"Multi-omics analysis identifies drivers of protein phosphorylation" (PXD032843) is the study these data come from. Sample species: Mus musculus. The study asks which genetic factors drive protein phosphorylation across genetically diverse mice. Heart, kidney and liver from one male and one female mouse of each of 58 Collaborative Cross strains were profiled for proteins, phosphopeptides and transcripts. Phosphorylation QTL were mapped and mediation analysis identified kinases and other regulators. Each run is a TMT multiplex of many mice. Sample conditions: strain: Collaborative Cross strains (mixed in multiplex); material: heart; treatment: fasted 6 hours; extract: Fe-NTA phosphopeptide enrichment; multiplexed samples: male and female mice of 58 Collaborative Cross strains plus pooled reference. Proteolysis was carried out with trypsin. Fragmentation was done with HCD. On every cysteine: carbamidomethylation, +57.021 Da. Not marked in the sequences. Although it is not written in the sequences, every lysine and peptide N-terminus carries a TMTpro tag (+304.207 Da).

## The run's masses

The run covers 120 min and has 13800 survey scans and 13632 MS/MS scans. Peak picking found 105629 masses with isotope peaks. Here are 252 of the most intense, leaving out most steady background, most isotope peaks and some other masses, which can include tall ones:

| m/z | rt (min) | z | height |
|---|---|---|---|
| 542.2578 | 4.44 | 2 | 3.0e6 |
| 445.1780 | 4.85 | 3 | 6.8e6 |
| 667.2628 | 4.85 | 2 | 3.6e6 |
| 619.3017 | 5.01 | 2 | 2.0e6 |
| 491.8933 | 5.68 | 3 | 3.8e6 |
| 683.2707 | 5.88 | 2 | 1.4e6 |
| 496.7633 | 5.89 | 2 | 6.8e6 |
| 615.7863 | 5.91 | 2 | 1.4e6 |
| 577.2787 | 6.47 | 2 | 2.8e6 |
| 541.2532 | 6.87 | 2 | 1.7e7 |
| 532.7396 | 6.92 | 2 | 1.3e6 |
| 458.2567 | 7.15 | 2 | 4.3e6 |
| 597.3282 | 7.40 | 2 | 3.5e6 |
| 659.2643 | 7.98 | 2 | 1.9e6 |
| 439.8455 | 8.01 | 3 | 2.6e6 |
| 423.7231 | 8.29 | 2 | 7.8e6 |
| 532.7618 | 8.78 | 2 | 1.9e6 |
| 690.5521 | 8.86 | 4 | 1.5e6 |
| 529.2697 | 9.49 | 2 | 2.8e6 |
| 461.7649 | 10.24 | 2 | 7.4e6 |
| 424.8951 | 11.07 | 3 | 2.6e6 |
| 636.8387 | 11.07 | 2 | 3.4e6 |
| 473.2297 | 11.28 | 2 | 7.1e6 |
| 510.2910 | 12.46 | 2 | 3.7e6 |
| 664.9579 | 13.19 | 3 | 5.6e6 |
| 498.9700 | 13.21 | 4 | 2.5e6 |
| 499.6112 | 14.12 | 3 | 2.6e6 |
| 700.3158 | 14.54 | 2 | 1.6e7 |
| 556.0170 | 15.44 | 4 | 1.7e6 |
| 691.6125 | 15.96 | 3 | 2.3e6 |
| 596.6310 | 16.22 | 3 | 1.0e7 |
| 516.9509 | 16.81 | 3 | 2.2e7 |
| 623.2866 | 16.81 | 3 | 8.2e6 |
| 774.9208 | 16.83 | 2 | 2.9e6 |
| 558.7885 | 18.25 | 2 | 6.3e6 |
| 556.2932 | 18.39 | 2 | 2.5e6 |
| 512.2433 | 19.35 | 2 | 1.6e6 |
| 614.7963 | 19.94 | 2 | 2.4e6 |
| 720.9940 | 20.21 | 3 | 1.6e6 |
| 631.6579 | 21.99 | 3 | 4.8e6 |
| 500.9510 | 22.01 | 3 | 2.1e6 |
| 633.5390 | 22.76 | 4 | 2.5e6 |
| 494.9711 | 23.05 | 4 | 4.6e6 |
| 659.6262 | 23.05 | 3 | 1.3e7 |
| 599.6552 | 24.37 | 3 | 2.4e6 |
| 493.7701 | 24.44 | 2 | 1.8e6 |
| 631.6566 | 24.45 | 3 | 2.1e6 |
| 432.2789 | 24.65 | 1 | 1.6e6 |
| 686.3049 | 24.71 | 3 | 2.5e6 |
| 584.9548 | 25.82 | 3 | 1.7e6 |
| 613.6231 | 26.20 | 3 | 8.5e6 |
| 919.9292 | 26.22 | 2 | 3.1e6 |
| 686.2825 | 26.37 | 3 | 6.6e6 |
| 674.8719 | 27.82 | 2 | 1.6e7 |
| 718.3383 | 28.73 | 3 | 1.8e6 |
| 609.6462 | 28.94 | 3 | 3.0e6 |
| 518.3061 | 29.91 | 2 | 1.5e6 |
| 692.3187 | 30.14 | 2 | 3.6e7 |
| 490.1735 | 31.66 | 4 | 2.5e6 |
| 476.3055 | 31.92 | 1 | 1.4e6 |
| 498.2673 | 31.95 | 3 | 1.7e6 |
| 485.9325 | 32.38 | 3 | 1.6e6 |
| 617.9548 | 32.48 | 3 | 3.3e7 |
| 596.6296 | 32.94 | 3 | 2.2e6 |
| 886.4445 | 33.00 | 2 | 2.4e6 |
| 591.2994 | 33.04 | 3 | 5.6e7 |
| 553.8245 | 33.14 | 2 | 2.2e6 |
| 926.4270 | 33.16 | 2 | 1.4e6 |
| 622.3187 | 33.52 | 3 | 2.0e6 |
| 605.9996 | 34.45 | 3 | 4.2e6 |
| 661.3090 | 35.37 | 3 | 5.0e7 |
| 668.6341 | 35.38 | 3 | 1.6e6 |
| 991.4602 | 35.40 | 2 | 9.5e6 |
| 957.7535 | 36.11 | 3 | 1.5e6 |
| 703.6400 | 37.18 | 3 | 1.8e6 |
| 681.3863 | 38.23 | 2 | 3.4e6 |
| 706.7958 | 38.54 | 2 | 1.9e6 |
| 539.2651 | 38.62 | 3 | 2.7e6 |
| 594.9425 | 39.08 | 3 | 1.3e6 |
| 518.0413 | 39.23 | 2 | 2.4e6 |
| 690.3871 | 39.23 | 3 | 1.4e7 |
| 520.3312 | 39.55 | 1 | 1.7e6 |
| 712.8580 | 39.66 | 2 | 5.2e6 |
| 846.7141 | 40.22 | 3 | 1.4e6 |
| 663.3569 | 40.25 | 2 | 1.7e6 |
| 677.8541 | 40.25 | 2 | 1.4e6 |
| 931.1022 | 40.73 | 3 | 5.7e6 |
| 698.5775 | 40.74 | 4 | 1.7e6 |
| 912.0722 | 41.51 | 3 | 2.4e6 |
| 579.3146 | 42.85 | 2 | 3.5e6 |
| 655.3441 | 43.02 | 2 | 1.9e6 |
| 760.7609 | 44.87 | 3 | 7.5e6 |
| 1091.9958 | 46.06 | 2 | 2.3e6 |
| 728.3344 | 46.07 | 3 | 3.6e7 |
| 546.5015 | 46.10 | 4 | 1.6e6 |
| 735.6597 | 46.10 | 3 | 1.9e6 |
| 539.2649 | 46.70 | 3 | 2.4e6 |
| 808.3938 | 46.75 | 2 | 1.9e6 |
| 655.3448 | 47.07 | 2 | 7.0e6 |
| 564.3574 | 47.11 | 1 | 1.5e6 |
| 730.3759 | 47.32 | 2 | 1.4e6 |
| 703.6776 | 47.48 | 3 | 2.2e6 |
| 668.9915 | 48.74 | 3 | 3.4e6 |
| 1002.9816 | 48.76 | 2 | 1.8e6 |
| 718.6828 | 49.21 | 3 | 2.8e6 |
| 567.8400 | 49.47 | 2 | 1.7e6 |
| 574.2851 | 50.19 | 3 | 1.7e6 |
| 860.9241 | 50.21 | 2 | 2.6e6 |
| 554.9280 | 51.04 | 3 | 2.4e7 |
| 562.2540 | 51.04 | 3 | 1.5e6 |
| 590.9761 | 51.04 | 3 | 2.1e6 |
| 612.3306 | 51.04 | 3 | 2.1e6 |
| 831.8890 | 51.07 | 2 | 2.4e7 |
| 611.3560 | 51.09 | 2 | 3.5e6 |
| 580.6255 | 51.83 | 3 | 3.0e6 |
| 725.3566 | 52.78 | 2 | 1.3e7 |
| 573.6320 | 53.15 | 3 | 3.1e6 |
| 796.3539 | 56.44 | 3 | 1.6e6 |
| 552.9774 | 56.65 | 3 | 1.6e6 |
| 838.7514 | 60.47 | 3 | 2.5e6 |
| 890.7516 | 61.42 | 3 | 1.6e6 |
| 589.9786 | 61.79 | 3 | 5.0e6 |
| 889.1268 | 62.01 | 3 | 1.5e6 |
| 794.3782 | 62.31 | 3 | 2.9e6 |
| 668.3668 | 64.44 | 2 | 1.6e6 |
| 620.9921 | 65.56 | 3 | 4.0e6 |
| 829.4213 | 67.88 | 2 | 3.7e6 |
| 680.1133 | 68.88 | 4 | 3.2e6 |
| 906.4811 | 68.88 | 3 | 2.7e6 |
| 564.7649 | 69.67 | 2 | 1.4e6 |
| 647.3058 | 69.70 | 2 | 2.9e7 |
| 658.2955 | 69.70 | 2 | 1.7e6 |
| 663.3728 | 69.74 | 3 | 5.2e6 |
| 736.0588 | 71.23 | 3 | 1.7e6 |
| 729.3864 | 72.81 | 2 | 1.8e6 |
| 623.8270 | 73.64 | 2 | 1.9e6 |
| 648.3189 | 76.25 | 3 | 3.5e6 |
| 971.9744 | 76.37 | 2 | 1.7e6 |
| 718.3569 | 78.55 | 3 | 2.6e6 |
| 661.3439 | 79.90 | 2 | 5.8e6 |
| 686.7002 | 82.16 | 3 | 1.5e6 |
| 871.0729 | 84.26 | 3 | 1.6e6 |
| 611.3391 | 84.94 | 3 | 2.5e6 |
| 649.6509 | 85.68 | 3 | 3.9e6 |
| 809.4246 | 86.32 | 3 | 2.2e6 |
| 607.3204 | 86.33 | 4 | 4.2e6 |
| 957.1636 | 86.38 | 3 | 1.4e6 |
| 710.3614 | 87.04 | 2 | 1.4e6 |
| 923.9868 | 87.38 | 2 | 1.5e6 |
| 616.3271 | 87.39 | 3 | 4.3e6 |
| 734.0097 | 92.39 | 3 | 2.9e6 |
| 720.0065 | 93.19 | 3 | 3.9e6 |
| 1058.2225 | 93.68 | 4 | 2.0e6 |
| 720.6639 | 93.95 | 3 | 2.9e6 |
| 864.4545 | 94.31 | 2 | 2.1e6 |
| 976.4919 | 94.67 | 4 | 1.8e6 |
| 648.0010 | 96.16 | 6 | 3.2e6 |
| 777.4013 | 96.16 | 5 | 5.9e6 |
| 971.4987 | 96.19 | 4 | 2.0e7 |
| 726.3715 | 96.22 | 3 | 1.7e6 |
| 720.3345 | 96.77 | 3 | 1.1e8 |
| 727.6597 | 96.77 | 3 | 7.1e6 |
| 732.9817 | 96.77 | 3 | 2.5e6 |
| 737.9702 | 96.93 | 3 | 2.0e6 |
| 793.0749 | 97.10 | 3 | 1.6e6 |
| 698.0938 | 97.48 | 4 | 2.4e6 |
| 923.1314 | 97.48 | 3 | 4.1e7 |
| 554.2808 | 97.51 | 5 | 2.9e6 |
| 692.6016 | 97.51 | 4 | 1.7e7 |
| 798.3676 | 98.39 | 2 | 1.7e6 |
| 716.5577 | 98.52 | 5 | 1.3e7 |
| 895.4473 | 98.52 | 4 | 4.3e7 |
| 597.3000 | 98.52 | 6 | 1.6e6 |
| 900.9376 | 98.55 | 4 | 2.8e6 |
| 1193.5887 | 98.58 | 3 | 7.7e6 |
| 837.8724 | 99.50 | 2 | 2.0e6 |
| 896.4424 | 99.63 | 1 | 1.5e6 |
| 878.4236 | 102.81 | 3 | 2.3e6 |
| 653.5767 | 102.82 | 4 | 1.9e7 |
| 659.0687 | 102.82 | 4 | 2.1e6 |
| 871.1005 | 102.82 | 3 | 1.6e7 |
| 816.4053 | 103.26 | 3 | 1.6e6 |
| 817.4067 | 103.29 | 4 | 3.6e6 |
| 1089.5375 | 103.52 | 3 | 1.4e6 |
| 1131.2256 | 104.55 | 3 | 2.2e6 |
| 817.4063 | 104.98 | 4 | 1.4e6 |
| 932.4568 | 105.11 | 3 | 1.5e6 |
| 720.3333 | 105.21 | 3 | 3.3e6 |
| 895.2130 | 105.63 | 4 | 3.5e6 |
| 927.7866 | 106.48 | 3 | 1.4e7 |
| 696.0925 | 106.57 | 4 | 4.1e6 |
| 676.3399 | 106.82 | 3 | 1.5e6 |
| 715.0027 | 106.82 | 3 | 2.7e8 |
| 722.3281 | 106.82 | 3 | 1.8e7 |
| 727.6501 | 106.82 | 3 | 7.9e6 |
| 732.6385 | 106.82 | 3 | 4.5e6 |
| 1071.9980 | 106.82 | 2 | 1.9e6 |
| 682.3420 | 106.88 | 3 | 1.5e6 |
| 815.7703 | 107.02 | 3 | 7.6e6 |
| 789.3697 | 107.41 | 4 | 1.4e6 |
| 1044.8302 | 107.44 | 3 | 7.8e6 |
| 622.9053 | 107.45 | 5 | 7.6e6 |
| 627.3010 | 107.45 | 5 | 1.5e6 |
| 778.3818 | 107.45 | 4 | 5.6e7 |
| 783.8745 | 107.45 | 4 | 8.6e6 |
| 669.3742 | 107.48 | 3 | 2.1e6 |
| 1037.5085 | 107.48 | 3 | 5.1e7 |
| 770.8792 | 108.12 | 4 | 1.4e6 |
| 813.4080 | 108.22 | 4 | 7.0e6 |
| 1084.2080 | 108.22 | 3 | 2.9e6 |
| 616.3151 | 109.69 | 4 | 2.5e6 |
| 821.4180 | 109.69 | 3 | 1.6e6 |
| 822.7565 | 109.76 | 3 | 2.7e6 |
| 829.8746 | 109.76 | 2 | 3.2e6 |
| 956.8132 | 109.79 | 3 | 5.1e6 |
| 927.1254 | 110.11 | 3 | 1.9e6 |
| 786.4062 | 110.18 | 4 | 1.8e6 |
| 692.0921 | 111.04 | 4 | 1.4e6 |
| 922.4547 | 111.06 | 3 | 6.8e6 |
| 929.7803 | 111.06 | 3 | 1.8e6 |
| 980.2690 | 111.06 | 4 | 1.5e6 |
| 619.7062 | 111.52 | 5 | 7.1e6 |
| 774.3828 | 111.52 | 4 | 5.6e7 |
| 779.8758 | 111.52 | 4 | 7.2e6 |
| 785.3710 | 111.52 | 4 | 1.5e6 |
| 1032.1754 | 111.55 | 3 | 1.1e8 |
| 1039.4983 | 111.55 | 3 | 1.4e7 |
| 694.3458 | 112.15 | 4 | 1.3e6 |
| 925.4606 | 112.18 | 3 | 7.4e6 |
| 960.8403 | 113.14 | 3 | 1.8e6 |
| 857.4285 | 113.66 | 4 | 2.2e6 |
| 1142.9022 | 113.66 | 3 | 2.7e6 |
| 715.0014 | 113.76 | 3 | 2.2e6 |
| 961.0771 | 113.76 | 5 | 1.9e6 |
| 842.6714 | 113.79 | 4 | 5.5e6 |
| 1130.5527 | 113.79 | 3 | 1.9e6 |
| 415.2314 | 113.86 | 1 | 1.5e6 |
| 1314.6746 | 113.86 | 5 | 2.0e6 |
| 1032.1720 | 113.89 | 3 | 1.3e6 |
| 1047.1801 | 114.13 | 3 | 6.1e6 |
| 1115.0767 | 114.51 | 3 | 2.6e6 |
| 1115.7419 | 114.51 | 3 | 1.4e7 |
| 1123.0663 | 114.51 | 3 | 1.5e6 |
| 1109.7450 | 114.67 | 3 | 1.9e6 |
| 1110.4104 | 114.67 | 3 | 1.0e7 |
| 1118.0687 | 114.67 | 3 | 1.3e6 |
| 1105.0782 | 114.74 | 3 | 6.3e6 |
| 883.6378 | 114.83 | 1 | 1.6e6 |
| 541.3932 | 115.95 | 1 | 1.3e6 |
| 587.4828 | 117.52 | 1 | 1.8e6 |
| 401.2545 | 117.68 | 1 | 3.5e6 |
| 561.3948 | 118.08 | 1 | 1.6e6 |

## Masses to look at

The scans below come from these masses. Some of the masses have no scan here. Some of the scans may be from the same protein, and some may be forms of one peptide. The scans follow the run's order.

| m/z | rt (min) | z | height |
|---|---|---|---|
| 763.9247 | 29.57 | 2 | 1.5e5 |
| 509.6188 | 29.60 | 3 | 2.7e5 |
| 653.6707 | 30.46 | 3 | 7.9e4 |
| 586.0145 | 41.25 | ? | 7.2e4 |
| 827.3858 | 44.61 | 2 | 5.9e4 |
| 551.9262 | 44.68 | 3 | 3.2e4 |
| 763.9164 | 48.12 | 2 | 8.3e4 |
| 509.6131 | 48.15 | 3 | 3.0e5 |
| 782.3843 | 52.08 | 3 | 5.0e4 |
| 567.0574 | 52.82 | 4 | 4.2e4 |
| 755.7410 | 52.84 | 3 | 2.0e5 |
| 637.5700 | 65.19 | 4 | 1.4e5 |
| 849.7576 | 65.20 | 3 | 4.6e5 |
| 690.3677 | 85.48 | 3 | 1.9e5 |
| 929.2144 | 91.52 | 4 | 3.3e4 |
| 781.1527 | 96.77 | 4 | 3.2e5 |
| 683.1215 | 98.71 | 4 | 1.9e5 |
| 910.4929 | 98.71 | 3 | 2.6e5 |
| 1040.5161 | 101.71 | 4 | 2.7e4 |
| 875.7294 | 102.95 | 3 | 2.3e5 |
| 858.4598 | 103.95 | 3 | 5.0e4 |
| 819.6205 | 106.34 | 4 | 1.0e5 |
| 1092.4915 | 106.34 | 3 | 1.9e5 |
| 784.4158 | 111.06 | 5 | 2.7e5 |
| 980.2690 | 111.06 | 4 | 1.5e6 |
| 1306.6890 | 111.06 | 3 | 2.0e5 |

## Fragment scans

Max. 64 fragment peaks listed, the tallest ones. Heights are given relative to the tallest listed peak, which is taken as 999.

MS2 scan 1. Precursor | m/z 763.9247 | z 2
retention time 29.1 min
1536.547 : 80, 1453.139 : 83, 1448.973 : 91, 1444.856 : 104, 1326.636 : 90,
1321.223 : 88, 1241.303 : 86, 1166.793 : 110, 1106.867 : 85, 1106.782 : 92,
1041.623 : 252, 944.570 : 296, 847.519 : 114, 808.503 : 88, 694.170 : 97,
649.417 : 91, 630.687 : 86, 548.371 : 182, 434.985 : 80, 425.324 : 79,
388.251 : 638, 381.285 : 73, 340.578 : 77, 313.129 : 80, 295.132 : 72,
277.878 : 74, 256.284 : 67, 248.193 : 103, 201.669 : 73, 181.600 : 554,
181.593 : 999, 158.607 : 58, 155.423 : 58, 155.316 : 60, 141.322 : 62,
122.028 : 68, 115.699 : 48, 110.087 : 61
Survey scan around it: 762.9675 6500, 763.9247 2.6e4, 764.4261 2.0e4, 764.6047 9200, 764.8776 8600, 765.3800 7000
Marked peaks: 944.570 is y6 | 1041.623 is y7 | 548.371 is y2 | 847.519 is y5 | 649.417 is y3
Proposed peptide: T[Phospho]PPPTTPK
Assignment confidence: confident, 99%
Protein: Synaptopodin 2-like protein (Synpo2l, Q8BWB1)

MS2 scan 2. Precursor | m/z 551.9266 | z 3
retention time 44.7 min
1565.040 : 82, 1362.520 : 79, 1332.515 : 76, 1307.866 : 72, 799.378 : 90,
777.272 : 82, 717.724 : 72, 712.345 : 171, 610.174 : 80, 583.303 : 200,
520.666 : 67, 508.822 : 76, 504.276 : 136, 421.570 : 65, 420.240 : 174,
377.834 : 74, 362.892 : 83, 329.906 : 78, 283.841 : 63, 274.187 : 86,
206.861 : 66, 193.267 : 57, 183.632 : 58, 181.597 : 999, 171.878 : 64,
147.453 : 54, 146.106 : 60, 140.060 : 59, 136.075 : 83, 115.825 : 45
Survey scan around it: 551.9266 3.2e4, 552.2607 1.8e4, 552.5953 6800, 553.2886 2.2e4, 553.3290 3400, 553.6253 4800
Marked peaks: 583.303 is b2 | 420.240 is b1 | 712.345 is b3 | 504.276 is y4 | 799.378 is b4 | 274.187 is y2 | 136.075 is immonium Y
Proposed peptide: DYESAS[Phospho]LTEVR
Assignment confidence: fairly confident, 95%
Protein: Alpha-actinin-2 (Actn2, Q9JI91)

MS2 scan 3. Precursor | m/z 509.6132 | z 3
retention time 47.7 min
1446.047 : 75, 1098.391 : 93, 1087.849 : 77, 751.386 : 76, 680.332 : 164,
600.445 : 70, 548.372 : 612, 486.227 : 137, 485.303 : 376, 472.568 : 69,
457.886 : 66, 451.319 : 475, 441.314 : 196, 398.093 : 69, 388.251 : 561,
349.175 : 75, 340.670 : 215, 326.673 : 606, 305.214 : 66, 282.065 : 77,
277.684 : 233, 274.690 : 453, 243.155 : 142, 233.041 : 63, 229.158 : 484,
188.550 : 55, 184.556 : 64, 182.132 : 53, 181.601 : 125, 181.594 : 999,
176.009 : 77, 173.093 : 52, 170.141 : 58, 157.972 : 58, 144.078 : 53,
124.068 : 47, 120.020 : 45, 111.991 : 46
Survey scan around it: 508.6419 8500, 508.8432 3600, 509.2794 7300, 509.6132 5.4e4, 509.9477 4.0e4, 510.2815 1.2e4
Marked peaks: 548.372 is y2 | 451.319 is y1 | 274.690 is y2 2+ | 485.303 is b2-H3PO4 | 680.332 is b3 | 486.227 is b1 | 305.214 is tag ion
Proposed peptide: T[Phospho]PPPMAPK
Assignment confidence: confident, 99%
Protein: Synaptopodin 2-like protein (Synpo2l, Q8BWB1)

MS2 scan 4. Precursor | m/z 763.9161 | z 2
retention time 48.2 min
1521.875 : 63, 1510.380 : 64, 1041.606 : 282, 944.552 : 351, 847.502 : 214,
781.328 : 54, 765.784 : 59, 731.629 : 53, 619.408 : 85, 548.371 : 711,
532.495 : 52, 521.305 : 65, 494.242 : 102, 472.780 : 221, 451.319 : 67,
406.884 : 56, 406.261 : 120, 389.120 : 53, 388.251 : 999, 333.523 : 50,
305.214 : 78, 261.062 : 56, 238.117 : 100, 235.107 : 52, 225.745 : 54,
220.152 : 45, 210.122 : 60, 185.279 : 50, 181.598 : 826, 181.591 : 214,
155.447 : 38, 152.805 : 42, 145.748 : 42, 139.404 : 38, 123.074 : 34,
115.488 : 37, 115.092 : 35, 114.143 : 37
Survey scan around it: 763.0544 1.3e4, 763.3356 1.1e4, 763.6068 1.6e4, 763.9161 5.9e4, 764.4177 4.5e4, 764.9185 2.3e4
Marked peaks: 548.371 is y2 | 944.552 is y6 | 1041.606 is y7 | 472.780 is y6 2+ | 847.502 is y5 | 494.242 is int(PPPMA) | 619.408 is y3 | 305.214 is tag ion | 451.319 is y1 | 521.305 is y7 2+
Proposed peptide: T[Phospho]PPPMAPK
Assignment confidence: confident, 99%
Protein: Synaptopodin 2-like protein (Synpo2l, Q8BWB1)

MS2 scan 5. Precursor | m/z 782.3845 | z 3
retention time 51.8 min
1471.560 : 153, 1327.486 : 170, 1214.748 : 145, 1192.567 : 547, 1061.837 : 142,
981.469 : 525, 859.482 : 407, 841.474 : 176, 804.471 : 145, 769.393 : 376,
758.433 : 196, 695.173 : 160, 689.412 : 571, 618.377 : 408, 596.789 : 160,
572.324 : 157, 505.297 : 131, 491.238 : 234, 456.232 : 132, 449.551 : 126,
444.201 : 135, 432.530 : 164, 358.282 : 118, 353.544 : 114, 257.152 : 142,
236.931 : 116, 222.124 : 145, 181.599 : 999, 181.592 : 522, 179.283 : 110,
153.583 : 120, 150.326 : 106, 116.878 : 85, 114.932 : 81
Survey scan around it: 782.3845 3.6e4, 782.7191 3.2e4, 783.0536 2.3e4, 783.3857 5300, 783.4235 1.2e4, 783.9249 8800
Marked peaks: 689.412 is b4 | 1192.567 is y10 | 981.469 is y8 | 618.377 is b3 | 859.482 is b6-H3PO4 | 769.393 is y6 | 491.238 is y8 2+ | 758.433 is b5-H2O | 596.789 is y10 2+ | 505.297 is b2
Proposed peptide: AELAST[Phospho]PVPNPDHQESLR
Assignment confidence: tentative, 55%
Lower-ranked matches: AELAS[Phospho]TPVPNPDHQESLR (doubtful, 35%)
Same sequence; the site is what is uncertain.
Protein: Synaptopodin 2-like protein (Synpo2l, Q8BWB1)

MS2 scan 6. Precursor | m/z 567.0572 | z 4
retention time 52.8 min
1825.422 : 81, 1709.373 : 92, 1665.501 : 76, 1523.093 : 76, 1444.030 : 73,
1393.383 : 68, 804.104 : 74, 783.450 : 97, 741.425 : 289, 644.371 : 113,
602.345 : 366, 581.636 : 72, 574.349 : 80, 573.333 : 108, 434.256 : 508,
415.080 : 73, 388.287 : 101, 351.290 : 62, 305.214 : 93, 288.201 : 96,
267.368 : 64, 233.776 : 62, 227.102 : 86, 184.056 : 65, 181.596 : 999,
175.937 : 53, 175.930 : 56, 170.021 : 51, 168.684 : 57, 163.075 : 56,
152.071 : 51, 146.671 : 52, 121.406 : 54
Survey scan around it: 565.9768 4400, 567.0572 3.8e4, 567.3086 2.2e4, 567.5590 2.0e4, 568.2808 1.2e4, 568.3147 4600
Marked peaks: 434.256 is b1 | 602.345 is b3 | 741.425 is y7 | 644.371 is y6 | 573.333 is y5 | 783.450 is y12-H3PO4 2+ | 288.201 is y2 | 305.214 is tag ion | 574.349 is a3
Proposed peptide: EPAPES[Phospho]PKPAGVEIR
Assignment confidence: fairly confident, 90%
Protein: Dihydropyrimidinase-like 3 (Dpysl3, E9PWE8)

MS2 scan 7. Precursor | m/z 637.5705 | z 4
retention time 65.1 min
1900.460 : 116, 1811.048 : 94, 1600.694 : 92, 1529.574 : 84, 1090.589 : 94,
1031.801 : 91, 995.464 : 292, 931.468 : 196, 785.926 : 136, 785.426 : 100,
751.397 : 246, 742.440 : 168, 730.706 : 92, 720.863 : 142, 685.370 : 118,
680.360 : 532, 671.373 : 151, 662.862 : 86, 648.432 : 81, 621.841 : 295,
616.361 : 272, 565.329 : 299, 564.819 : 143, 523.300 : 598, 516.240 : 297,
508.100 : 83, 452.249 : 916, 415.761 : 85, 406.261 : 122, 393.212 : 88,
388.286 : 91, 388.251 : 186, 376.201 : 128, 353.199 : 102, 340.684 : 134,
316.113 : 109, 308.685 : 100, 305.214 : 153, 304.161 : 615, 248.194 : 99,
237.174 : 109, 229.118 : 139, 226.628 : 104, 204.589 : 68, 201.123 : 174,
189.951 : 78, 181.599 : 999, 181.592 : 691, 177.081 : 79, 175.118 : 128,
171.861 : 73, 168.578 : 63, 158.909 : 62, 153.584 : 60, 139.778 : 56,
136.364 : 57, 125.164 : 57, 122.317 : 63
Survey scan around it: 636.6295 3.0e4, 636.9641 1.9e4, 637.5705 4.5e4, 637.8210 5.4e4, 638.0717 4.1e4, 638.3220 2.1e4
Marked peaks: 452.249 is b1 | 304.161 is y2 | 523.300 is y6 2+ | 680.360 is b3 | 565.329 is b2 | 516.240 is y4 | 621.841 is y8-H3PO4 2+ | 995.464 is b6 | 616.361 is b3-CH4SO | 751.397 is b4 | 931.468 is b6-CH4SO | 201.123 is int(LD-CO) | 742.440 is int(PKPD) | 305.214 is tag ion | 671.373 is y9-H3PO4 2+ | 564.819 is y7-H3PO4 2+ | 229.118 is int(LD) | 785.926 is y11-H3PO4 2+ isotope | 175.118 is y1 | 316.113 is int(DAE) | 785.426 is y11-H3PO4 2+
Proposed peptide: M[Oxidation]LDAEDIVNT[Phospho]PKPDER
Assignment confidence: confident, 99%
Protein: Alpha-actinin-2 (Actn2, Q9JI91)

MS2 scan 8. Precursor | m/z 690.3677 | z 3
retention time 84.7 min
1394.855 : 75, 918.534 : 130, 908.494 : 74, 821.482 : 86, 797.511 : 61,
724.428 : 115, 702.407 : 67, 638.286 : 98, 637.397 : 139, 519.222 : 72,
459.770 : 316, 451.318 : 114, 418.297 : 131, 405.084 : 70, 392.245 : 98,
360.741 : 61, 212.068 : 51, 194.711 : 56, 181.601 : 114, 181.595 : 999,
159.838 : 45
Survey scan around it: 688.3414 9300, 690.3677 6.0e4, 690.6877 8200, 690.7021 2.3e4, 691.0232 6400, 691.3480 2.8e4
Marked peaks: 459.770 is y5 2+ | 637.397 is y2 | 918.534 is y5 | 724.428 is y3 | 451.318 is y1 | 638.286 is b3-H2O | 392.245 is b1 | 821.482 is y4
Proposed peptide: SPS[Phospho]PTPSLPPSWK
Assignment confidence: leaning, 65%
Lower-ranked matches: SPSPT[Phospho]PSLPPSWK (doubtful, 20%); S[Phospho]PSPTPSLPPSWK (doubtful, 5%); SPSPTPS[Phospho]LPPSWK (doubtful, 5%)
Same sequence; the site is what is uncertain.
Protein: Synaptopodin 2-like protein (Synpo2l, Q8BWB1)

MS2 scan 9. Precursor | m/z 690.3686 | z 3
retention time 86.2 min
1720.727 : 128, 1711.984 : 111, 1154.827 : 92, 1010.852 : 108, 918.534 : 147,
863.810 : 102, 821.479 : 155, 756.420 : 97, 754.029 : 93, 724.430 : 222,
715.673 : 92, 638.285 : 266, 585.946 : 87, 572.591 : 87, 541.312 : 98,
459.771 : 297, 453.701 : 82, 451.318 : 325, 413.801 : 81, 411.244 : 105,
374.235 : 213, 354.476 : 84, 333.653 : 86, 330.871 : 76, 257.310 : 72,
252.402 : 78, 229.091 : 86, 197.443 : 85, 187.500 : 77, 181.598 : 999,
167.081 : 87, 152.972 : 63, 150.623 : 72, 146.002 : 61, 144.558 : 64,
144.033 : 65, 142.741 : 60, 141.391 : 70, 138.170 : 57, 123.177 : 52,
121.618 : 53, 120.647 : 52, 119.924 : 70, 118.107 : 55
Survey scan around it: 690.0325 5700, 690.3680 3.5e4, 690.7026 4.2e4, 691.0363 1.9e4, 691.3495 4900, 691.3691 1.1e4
Marked peaks: 451.318 is y1 | 459.771 is y5 2+ | 638.285 is b3-H2O | 724.430 is y3 | 821.479 is y4 | 918.534 is y5 | 411.244 is y4 2+ | 756.420 is b5-H3PO4
Proposed peptide: S[Phospho]PSPTPSLPPSWK
Assignment confidence: fairly confident, 85%
Protein: Synaptopodin 2-like protein (Synpo2l, Q8BWB1)

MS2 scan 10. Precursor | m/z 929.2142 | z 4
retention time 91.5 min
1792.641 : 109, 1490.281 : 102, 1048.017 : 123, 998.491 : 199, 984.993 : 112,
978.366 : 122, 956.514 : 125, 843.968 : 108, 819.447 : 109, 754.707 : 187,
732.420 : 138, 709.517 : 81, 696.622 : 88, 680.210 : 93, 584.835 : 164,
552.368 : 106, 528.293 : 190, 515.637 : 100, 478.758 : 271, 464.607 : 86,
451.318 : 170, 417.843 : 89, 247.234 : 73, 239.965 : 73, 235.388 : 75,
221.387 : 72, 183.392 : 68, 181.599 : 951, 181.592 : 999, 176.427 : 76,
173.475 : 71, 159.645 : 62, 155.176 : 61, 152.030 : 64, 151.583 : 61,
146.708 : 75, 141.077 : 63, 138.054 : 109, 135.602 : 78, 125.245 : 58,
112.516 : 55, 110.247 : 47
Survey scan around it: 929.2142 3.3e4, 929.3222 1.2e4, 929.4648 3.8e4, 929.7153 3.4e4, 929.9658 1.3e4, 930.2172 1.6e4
Marked peaks: 478.758 is b6 2+ | 998.491 is y6 | 528.293 is b7 2+ | 451.318 is y1 | 584.835 is b8 2+ | 732.420 is b4 | 956.514 is b6 | 1048.017 is b19-H3PO4 2+ | 984.993 is b17 2+ | 819.447 is b5 | 552.368 is y2
Proposed peptide: ALQDSHVIVEGGSGEGQGS[Phospho]PSLLLSDDETK
Assignment confidence: leaning, 80%
Lower-ranked matches: ALQDSHVIVEGGS[Phospho]GEGQGSPSLLLSDDETK (doubtful, 5%)
Same sequence; the site is what is uncertain.
Protein: TBC1 domain family member 9B (Tbc1d9b, Q5SVR0)

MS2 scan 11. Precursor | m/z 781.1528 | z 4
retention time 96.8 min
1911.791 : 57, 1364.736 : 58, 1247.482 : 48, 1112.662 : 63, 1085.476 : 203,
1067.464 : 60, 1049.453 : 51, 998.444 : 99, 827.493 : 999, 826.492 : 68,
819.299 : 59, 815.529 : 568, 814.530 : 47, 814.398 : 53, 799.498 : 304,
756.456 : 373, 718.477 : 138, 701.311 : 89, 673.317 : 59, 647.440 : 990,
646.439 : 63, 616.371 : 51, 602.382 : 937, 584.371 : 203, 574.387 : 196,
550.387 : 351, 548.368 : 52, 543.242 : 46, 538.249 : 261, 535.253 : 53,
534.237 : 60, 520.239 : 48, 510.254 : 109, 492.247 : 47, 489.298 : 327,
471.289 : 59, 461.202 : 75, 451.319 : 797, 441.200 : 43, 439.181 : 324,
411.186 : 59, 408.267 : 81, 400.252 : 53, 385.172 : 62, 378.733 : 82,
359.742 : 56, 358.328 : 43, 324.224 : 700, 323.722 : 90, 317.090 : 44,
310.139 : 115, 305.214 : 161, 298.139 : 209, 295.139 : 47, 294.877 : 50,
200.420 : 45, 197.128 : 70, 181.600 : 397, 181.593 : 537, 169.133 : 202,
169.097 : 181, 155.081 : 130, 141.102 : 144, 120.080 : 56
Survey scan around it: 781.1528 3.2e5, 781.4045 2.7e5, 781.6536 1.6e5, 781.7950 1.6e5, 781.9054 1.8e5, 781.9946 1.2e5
Marked peaks: 827.493 is b6 | 647.440 is y3 | 602.382 is b3 | 451.319 is y1 | 324.224 is y3 2+ | 815.529 is y5 | 756.456 is b5 | 550.387 is y2 | 489.298 is b2 | 439.181 is int(PPDE) | 799.498 is a6 | 538.249 is int(PPDEV) | 298.139 is int(PAE) | 584.371 is b3-H2O | 169.133 is int(PV-CO) | 574.387 is a3 | 169.097 is int(AP) | 305.214 is tag ion | 141.102 is int(AP-CO) | 718.477 is y4 | 155.081 is int(PG) | 310.139 is int(PPD) | 701.311 is int(PPDEVY) | 408.267 is y5 2+ | 197.128 is int(PV) | 1112.662 is y8 | 471.289 is b2-H2O | 1364.736 is b11 | 359.742 is y4 2+ | 535.253 is int(PGAPPD) | 441.200 is int(PDEV)
Proposed peptide: PSLPGAPPDEVYLSDS[Phospho]PAEPAPVK
Assignment confidence: leaning, 65%
Lower-ranked matches: PSLPGAPPDEVYLS[Phospho]DSPAEPAPVK (doubtful, 20%); PSLPGAPPDEVY[Phospho]LSDSPAEPAPVK (doubtful, 5%)
Same sequence; the site is what is uncertain.
Protein: Synaptopodin 2-like protein (Synpo2l, Q8BWB1)

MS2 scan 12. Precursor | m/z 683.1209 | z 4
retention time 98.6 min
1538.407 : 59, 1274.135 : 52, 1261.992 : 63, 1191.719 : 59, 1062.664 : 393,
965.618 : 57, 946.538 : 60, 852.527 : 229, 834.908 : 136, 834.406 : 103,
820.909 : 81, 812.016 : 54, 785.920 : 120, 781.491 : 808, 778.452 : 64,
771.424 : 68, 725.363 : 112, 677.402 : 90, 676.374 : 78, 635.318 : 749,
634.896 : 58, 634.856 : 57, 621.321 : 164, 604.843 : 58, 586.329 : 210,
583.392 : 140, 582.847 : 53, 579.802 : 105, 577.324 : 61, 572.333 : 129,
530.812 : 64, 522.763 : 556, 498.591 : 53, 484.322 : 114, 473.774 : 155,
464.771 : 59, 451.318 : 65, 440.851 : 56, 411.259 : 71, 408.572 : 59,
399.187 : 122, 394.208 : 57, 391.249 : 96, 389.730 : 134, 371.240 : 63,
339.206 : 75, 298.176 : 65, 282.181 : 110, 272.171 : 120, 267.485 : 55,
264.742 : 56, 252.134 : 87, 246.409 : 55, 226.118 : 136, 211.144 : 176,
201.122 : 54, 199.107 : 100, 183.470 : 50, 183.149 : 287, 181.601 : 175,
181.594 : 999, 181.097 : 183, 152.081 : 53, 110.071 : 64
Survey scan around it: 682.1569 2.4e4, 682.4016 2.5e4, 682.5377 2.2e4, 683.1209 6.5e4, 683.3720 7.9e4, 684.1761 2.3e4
Marked peaks: 781.491 is y7 | 635.318 is b8 2+ | 522.763 is b6 2+ | 1062.664 is y10 | 183.149 is int(PL-CO) | 852.527 is y8 | 586.329 is b8-H3PO4 2+ | 181.097 is int(TP-H2O) | 211.144 is int(PL) | 473.774 is b6-H3PO4 2+ | 583.392 is y5 | 226.118 is int(PQ) | 834.908 is b12 2+ isotope | 389.730 is b4-H3PO4 2+ | 399.187 is int(PTAE) | 272.171 is y2 | 484.322 is y4 | 725.363 is b10-H2O 2+ | 282.181 is int(PLA) | 834.406 is b12 2+ | 199.107 is int(TP) | 391.249 is y7 2+ | 677.402 is b3-H3PO4 | 339.206 is b3-H3PO4 2+ | 411.259 is int(PTVL) | 298.176 is int(PTV) | 778.452 is b4-H3PO4 | 371.240 is y3 | 946.538 is b6-H3PO4 | 394.208 is int(PAPQ) | 634.856 is b9-H3PO4 2+ | 965.618 is y9 | 201.122 is int(TV)
Proposed peptide: RFS[Phospho]TPAPQPTAEPLAPTVLVPR
Assignment confidence: leaning, 80%
Lower-ranked matches: RFST[Phospho]PAPQPTAEPLAPTVLVPR (doubtful, 15%)
Same sequence; the site is what is uncertain.
Protein: Synaptopodin 2-like protein (Synpo2l, Q8BWB1)

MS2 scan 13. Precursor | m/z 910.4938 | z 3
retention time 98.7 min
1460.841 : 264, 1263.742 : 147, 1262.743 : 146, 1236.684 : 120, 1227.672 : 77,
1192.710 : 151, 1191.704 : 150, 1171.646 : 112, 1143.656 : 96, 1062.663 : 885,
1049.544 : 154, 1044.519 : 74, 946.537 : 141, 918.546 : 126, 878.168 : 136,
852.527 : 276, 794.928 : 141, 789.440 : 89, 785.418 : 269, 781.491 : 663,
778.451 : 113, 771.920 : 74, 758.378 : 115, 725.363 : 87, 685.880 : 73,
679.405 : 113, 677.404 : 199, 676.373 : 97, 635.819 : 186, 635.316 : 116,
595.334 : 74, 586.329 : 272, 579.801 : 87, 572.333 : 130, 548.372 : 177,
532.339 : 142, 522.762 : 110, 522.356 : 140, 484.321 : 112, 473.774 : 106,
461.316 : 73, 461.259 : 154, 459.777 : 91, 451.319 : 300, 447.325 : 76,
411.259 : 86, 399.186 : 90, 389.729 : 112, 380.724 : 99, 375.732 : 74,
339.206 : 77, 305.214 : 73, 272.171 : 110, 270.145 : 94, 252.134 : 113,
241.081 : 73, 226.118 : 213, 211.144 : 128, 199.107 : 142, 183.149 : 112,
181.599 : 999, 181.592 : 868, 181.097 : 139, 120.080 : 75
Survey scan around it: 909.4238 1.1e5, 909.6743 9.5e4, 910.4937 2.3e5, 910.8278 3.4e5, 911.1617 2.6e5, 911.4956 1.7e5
Marked peaks: 1062.663 is y10 | 781.491 is y7 | 852.527 is y8 | 586.329 is b8-H3PO4 2+ | 785.418 is b12-H3PO4 2+ | 1460.841 is y14 | 226.118 is int(PQ) | 677.404 is b3-H3PO4 | 1192.710 is y11 isotope | 1191.704 is y11 | 1263.742 is y12 isotope | 1262.743 is y12 | 199.107 is int(TP) | 946.537 is b6-H3PO4 | 181.097 is int(TP-H2O) | 211.144 is int(PL) | 635.316 is b8 2+ | 252.134 is int(TPA-H2O) | 778.451 is b4-H3PO4 | 389.729 is b4-H3PO4 2+ | 1171.646 is b8-H3PO4 | 183.149 is int(PL-CO) | 484.321 is y4 | 272.171 is y2 | 522.762 is b6 2+ | 473.774 is b6-H3PO4 2+ | 270.145 is int(TPA) | 399.186 is int(PTAE) | 725.363 is b10-H2O 2+ | 411.259 is int(PTVL) | 339.206 is b3-H3PO4 2+ | 120.080 is immonium F | 1044.519 is b6 | 305.214 is tag ion | 461.316 is b1
Proposed peptide: RFS[Phospho]TPAPQPTAEPLAPTVLVPR
Assignment confidence: fairly confident, 90%
Lower-ranked matches: RFST[Phospho]PAPQPTAEPLAPTVLVPR (doubtful, 10%)
Same sequence; the site is what is uncertain.
Protein: Synaptopodin 2-like protein (Synpo2l, Q8BWB1)

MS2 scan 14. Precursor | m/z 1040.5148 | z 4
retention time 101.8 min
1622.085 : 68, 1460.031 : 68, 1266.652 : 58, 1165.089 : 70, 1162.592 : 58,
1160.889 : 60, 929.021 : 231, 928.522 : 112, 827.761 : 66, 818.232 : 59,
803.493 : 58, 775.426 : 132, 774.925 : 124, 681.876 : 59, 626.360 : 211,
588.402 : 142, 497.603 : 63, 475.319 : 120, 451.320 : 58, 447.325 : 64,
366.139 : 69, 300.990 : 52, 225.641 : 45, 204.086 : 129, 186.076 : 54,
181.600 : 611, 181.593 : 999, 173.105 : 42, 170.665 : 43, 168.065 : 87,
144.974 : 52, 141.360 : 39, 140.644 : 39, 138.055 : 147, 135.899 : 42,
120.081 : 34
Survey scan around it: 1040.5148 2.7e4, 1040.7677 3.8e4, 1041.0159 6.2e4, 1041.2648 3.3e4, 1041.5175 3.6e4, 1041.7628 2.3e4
Marked peaks: 929.021 is y18 2+ isotope | 626.360 is y12 2+ | 588.402 is b3 | 775.426 is y15 2+ isotope | 774.925 is y15 2+ | 475.319 is b2 | 928.522 is y18 2+ | 1165.089 is y23-NH3 2+ | 447.325 is a2 | 681.876 is y13-H2O 2+ | 803.493 is b5 | 1266.652 is b10 | 120.081 is immonium F
Proposed peptide: GLLSQN[Deamidated]GSFGPS[Phospho]PVSGGECSPPLPAEPPGRPLSATLSR
Assignment confidence: tentative, 60%
Protein: Transport and Golgi organization protein 1 homolog (Mia3, Q8BI84), if the peptide is right

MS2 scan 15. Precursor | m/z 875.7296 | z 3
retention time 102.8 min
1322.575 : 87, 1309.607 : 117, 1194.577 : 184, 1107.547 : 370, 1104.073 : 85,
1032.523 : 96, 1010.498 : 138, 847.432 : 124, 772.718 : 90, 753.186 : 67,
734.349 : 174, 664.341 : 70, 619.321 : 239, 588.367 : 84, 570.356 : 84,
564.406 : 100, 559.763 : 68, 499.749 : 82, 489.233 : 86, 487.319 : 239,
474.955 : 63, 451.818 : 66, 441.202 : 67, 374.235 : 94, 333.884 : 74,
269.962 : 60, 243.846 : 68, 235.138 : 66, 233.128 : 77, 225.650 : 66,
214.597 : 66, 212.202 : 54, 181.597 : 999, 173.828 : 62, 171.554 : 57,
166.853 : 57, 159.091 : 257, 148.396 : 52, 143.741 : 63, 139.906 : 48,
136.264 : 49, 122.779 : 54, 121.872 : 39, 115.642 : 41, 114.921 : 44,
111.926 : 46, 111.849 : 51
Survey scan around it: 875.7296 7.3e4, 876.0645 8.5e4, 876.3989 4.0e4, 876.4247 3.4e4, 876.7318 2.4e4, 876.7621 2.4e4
Marked peaks: 1107.547 is y9 | 159.091 is immonium W | 619.321 is y5 | 487.319 is b2-H3PO4 | 1194.577 is y10 | 734.349 is y6 | 1010.498 is y8 | 847.432 is y7 | 1309.607 is y11 | 1032.523 is b7-H3PO4 | 489.233 is int(PYLD) | 588.367 is b3-H3PO4
Proposed peptide: S[Phospho]LTNQSDWDSPYLDMELAR
Assignment confidence: fairly confident, 90%
Protein: Synaptopodin 2-like protein (Synpo2l, Q8BWB1)

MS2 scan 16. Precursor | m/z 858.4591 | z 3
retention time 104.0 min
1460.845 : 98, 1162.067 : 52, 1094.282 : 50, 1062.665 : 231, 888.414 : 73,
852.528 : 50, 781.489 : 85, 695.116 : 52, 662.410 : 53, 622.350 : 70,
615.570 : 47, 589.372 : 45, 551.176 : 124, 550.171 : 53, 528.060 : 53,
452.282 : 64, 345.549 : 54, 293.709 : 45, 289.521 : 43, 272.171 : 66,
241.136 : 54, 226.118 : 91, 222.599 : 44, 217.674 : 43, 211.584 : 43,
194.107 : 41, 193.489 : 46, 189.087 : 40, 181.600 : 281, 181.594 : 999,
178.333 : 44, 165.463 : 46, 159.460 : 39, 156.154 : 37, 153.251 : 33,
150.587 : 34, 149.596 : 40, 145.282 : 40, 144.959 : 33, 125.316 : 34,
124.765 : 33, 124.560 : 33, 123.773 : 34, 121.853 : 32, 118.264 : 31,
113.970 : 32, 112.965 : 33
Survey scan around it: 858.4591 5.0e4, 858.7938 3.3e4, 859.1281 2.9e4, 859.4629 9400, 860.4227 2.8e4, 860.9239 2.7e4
Against scan 13, this peptide measures about 156.10 Da lighter. Recurring here: scan 13's y2, y7, y8, y10 and y14. Shifted by that mass: scan 13's b6 to 888.414 (b5 here).
Marked peaks: 1062.665 is y10 | 1460.845 is y14 | 781.489 is y7 | 888.414 is b5 | 622.350 is b3-H3PO4 | 272.171 is y2 | 452.282 is b1 | 852.528 is y8
Proposed peptide: FST[Phospho]PAPQPTAEPLAPTVLVPR
Assignment confidence: leaning, 65%
Lower-ranked matches: FS[Phospho]TPAPQPTAEPLAPTVLVPR (doubtful, 25%)
Same sequence; the site is what is uncertain.
Protein: Synaptopodin 2-like protein (Synpo2l, Q8BWB1)

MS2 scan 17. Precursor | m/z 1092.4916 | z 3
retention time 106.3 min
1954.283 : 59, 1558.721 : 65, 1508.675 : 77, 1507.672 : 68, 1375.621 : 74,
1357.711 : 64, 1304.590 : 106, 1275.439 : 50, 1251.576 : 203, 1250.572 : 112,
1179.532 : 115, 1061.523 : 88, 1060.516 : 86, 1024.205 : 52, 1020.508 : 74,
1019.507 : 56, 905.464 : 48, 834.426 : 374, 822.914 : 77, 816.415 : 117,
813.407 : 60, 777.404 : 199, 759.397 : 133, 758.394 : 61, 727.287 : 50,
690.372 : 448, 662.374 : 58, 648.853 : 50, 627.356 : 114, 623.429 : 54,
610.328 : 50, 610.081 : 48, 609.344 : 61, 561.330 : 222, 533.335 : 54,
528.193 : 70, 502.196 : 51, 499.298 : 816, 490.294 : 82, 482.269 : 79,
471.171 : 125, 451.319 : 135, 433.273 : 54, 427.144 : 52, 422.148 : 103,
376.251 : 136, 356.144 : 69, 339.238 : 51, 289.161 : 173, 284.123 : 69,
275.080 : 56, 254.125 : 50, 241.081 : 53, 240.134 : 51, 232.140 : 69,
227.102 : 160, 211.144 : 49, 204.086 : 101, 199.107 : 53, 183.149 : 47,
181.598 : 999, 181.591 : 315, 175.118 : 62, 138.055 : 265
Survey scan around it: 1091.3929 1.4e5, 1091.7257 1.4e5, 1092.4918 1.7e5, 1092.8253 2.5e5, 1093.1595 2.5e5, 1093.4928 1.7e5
Marked peaks: 499.298 is y5 | 690.372 is b5 | 834.426 is b7 | 561.330 is b4 | 777.404 is b6 | 289.161 is y3 | 227.102 is int(PE) | 376.251 is b1 | 759.397 is b6-H2O | 471.171 is int(PEED) | 816.415 is b7-H2O | 1179.532 is y10 | 627.356 is y6 | 1250.572 is y11 | 1304.590 is b11 | 422.148 is int(CNF) | 1061.523 is b9 isotope | 1060.516 is b9 | 490.294 is b3 | 482.269 is y5-NH3 | 1508.675 is y14 isotope | 1375.621 is b12 | 232.140 is y2 | 284.123 is int(GPE) | 356.144 is int(PEE) | 1507.672 is y14 | 175.118 is y1 | 758.394 is y7 | 662.374 is a5 | 275.080 is int(CN) | 1019.507 is y9 | 433.273 is b2 | 533.335 is a4 | 199.107 is int(PE-CO) | 610.328 is y6-NH3 | 211.144 is int(PL) | 905.464 is y8 | 183.149 is int(PL-CO)
Proposed peptide: AGGAESGPEEDALS[Phospho]LGAEACNFMQPLGGR
Assignment confidence: confident, 99%
Protein: Synaptopodin 2-like protein (Synpo2l, Q8BWB1)

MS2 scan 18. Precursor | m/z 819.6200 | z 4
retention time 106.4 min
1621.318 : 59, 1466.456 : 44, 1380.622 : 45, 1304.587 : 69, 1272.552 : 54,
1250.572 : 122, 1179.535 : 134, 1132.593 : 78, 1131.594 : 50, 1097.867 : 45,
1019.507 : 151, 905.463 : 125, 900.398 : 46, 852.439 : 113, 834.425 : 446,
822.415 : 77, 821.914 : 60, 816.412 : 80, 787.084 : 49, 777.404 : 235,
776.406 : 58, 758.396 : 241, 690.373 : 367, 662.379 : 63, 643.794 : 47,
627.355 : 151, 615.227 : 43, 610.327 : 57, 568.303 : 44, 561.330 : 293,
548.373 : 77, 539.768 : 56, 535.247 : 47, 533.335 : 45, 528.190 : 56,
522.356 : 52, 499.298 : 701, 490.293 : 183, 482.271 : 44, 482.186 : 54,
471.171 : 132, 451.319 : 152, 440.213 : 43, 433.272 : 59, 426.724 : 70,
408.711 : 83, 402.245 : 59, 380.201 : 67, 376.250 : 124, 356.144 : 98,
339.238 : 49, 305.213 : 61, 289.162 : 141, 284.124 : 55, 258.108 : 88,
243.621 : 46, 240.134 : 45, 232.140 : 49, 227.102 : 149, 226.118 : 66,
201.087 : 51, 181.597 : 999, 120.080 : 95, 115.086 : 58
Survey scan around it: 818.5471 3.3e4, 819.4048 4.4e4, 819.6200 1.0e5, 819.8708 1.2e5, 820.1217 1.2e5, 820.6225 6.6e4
The same neutral mass as scan 17, in a different charge state and at about the same time. Recurring here: scan 17's y3, y5, y6, y7, y8, y9, y10 and y11.
Marked peaks: 499.298 is y5 | 834.425 is b7 | 690.373 is b5 | 561.330 is b4 | 758.396 is y7 | 777.404 is b6 | 490.293 is b3 | 627.355 is y6 | 1019.507 is y9 | 227.102 is int(PE) | 289.162 is y3 | 1179.535 is y10 | 471.171 is int(PEED) | 905.463 is y8 | 376.250 is b1 | 1250.572 is y11 | 356.144 is int(PEE) | 120.080 is immonium F | 258.108 is int(GAE) | 816.412 is b7-H2O | 1304.587 is b11 | 226.118 is int(QP) | 662.379 is a5 | 305.213 is tag ion | 433.272 is b2 | 402.245 is y4 | 610.327 is y6-NH3 | 284.124 is int(GPE) | 201.087 is int(AE) | 232.140 is y2 | 533.335 is a4 | 482.271 is y5-NH3
Proposed peptide: AGGAESGPEEDALS[Phospho]LGAEACNFMQPLGGR
Assignment confidence: confident, 98%
Protein: Synaptopodin 2-like protein (Synpo2l, Q8BWB1)

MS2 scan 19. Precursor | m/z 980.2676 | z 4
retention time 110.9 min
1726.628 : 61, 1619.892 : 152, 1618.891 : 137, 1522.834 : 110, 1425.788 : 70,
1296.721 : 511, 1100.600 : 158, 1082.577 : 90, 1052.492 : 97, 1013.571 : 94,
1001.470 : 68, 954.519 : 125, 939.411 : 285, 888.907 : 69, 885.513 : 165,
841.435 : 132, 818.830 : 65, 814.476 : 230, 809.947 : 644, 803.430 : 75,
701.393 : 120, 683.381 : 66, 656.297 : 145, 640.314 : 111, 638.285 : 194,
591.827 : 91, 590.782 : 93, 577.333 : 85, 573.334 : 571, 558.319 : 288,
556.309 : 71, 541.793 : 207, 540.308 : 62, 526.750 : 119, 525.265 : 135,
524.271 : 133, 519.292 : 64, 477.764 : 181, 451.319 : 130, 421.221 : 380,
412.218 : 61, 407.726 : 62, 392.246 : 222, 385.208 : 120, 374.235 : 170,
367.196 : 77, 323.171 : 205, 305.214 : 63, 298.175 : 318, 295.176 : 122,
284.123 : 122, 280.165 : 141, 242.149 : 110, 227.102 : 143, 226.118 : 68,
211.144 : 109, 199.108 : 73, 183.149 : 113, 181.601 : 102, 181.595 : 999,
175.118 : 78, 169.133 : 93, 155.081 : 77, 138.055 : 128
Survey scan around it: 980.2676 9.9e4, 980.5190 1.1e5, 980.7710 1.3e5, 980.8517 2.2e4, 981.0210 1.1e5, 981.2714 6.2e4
Marked peaks: 809.947 is y16 2+ | 573.334 is y5 | 1296.721 is y12 | 298.175 is int(LSP) | 558.319 is b3-H3PO4 | 939.411 is b6 | 814.476 is y7 | 392.246 is b1 | 323.171 is int(PPGA) | 638.285 is b3-H2O | 885.513 is y8 | 1100.600 is y10 | 1619.892 is y16 isotope | 656.297 is b3 | 227.102 is int(PE) | 280.165 is int(LSP-H2O) | 1618.891 is y16 | 525.265 is int(PGELQ) | 524.271 is int(PLSPE) | 841.435 is b6-H3PO4 | 954.519 is b7-H3PO4 | 284.123 is int(PGE) | 701.393 is y6 | 385.208 is int(SPLS) | 183.149 is int(PL-CO) | 242.149 is int(LQ) | 211.144 is int(PL) | 1052.492 is b7 | 1013.571 is y9 | 591.827 is y11-NH3 2+ | 1082.577 is b8-H3PO4 | 175.118 is y1 | 155.081 is int(PG) | 199.108 is int(PT) | 556.309 is y5-NH3 | 226.118 is int(QP) | 683.381 is y6-H2O | 519.292 is int(PPGAPV) | 305.214 is tag ion | 412.218 is int(PVSQ)
Proposed peptide: SPS[Phospho]PGELQVLSPLSPLSPEPPGAPVSQALQPTSLR
Assignment confidence: leaning, 65%
Lower-ranked matches: S[Phospho]PSPGELQVLSPLSPLSPEPPGAPVSQALQPTSLR (doubtful, 25%)
Same sequence; the site is what is uncertain.
Protein: Synaptopodin 2-like protein (Synpo2l, Q8BWB1)

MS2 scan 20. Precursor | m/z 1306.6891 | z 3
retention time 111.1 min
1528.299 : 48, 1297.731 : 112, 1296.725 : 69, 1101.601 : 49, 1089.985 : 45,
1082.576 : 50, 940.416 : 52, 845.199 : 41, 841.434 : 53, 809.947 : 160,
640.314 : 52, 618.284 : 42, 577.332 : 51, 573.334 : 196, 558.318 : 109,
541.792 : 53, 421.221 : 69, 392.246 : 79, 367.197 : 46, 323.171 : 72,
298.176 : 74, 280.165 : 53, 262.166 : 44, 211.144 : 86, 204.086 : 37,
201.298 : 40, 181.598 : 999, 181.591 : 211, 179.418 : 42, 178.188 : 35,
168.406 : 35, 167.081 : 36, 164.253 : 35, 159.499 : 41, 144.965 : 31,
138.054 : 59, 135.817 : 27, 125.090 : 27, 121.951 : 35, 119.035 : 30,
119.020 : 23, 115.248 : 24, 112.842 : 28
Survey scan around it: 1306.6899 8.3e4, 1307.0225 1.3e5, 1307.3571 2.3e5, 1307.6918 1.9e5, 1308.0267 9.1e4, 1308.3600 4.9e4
Marked peaks: 573.334 is y5 | 809.947 is y16 2+ | 558.318 is b3-H3PO4 | 392.246 is b1 | 298.176 is int(LSP) | 323.171 is int(PPGA) | 1296.725 is y12 | 280.165 is int(LSP-H2O) | 841.434 is b6-H3PO4 | 541.792 is y10-H2O 2+ | 1082.576 is b8-H3PO4
Proposed peptide: SPS[Phospho]PGELQVLSPLSPLSPEPPGAPVSQALQPTSLR
Assignment confidence: tentative, 55%
Protein: Synaptopodin 2-like protein (Synpo2l, Q8BWB1), if the peptide is right

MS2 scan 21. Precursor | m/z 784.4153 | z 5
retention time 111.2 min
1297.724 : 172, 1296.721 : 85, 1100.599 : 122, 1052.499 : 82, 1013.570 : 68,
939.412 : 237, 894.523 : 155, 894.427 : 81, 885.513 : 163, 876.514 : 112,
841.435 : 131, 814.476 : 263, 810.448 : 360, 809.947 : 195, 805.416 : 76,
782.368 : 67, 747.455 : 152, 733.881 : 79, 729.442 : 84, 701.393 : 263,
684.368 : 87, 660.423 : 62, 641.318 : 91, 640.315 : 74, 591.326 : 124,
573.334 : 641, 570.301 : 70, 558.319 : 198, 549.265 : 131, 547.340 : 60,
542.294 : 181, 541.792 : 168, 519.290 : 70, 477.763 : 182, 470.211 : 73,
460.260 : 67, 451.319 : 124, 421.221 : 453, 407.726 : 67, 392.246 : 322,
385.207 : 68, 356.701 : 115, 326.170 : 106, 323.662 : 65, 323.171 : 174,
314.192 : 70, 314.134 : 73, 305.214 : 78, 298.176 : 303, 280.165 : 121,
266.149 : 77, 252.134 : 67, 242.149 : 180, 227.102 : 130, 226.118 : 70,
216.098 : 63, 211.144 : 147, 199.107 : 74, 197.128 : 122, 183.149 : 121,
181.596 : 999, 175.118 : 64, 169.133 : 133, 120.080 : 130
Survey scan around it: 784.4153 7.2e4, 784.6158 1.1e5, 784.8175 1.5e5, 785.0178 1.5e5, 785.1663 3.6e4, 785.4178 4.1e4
Marked peaks: 573.334 is y5 | 810.448 is y16 2+ isotope | 392.246 is b1 | 298.176 is int(LSP) | 814.476 is y7 | 701.393 is y6 | 939.412 is b6 | 558.319 is b3-H3PO4 | 809.947 is y16 2+ | 542.294 is y10-NH3 2+ | 323.171 is int(PPGA) | 885.513 is y8 | 549.265 is int(PEPPGA) | 841.435 is b6-H3PO4 | 1100.599 is y10 | 280.165 is int(LSP-H2O) | 684.368 is y6-NH3 | 1296.721 is y12 | 1052.499 is b7 | 305.214 is tag ion | 314.134 is int(SPE) | 226.118 is int(PGA) | 519.290 is int(PPGAPV) | 1013.570 is y9 | 385.207 is int(SPLS) | 252.134 is int(PPG) | 175.118 is y1
Proposed peptide: SPS[Phospho]PGELQVLSPLSPLSPEPPGAPVSQALQPTSLR
Assignment confidence: fairly confident, 90%
Protein: Synaptopodin 2-like protein (Synpo2l, Q8BWB1)

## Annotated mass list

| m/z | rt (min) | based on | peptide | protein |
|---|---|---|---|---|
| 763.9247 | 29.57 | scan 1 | T[Phospho]PPPTTPK | Synpo2l |
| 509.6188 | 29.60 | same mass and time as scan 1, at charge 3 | T[Phospho]PPPTTPK | Synpo2l |
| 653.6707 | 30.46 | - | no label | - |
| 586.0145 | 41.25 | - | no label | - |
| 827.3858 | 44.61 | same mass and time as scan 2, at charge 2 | DYESAS[Phospho]LTEVR | Actn2 |
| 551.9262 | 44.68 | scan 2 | DYESAS[Phospho]LTEVR | Actn2 |
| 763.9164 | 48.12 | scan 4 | T[Phospho]PPPMAPK | Synpo2l |
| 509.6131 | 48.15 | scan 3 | T[Phospho]PPPMAPK | Synpo2l |
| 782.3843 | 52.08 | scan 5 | AELAST[Phospho]PVPNPDHQESLR (site uncertain) | Synpo2l |
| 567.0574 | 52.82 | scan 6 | EPAPES[Phospho]PKPAGVEIR | Dpysl3 |
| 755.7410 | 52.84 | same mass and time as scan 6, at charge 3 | EPAPES[Phospho]PKPAGVEIR | Dpysl3 |
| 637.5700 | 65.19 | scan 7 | M[Oxidation]LDAEDIVNT[Phospho]PKPDER | Actn2 |
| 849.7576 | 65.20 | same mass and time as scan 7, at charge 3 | M[Oxidation]LDAEDIVNT[Phospho]PKPDER | Actn2 |
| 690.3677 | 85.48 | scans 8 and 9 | S[Phospho]PSPTPSLPPSWK | Synpo2l |
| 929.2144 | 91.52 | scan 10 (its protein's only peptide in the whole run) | ALQDSHVIVEGGSGEGQGS[Phospho]PSLLLSDDETK (site uncertain) | Tbc1d9b (rests on one peptide) |
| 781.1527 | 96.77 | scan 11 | PSLPGAPPDEVYLSDS[Phospho]PAEPAPVK (site uncertain) | Synpo2l |
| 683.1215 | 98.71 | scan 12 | RFS[Phospho]TPAPQPTAEPLAPTVLVPR (site uncertain) | Synpo2l |
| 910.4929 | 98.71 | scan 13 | RFS[Phospho]TPAPQPTAEPLAPTVLVPR (site uncertain) | Synpo2l |
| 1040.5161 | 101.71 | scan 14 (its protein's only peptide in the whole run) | GLLSQN[Deamidated]GSFGPS[Phospho]PVSGGECSPPLPAEPPGRPLSATLSR (uncertain) | Mia3, if the peptide is right (rests on one peptide) |
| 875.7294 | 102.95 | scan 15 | S[Phospho]LTNQSDWDSPYLDMELAR | Synpo2l |
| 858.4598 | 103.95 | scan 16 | FST[Phospho]PAPQPTAEPLAPTVLVPR (site uncertain) | Synpo2l |
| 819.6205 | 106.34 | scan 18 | AGGAESGPEEDALS[Phospho]LGAEACNFMQPLGGR | Synpo2l |
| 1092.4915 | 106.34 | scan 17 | AGGAESGPEEDALS[Phospho]LGAEACNFMQPLGGR | Synpo2l |
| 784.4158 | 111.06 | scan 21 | SPS[Phospho]PGELQVLSPLSPLSPEPPGAPVSQALQPTSLR | Synpo2l |
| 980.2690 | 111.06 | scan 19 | SPS[Phospho]PGELQVLSPLSPLSPEPPGAPVSQALQPTSLR (site uncertain) | Synpo2l |
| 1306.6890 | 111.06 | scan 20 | SPS[Phospho]PGELQVLSPLSPLSPEPPGAPVSQALQPTSLR (uncertain) | Synpo2l, if the peptide is right |

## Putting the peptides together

- Scans 1, 3, 4, 5, 8, 9, 11, 12, 13, 15, 16, 17, 18, 19 and 21: 10 peptides of Synaptopodin 2-like protein (Synpo2l, Q8BWB1). These scans cover residues 92-126, 162-185, 342-360, 662-690, 702-717, 787-799, 888-909 and 921-938 of its 975 residues. Scan 20 may belong here too.
- Scans 2 and 7: 2 peptides of Alpha-actinin-2 (Actn2, Q9JI91). These scans cover residues 228-243 and 428-438 of its 894 residues.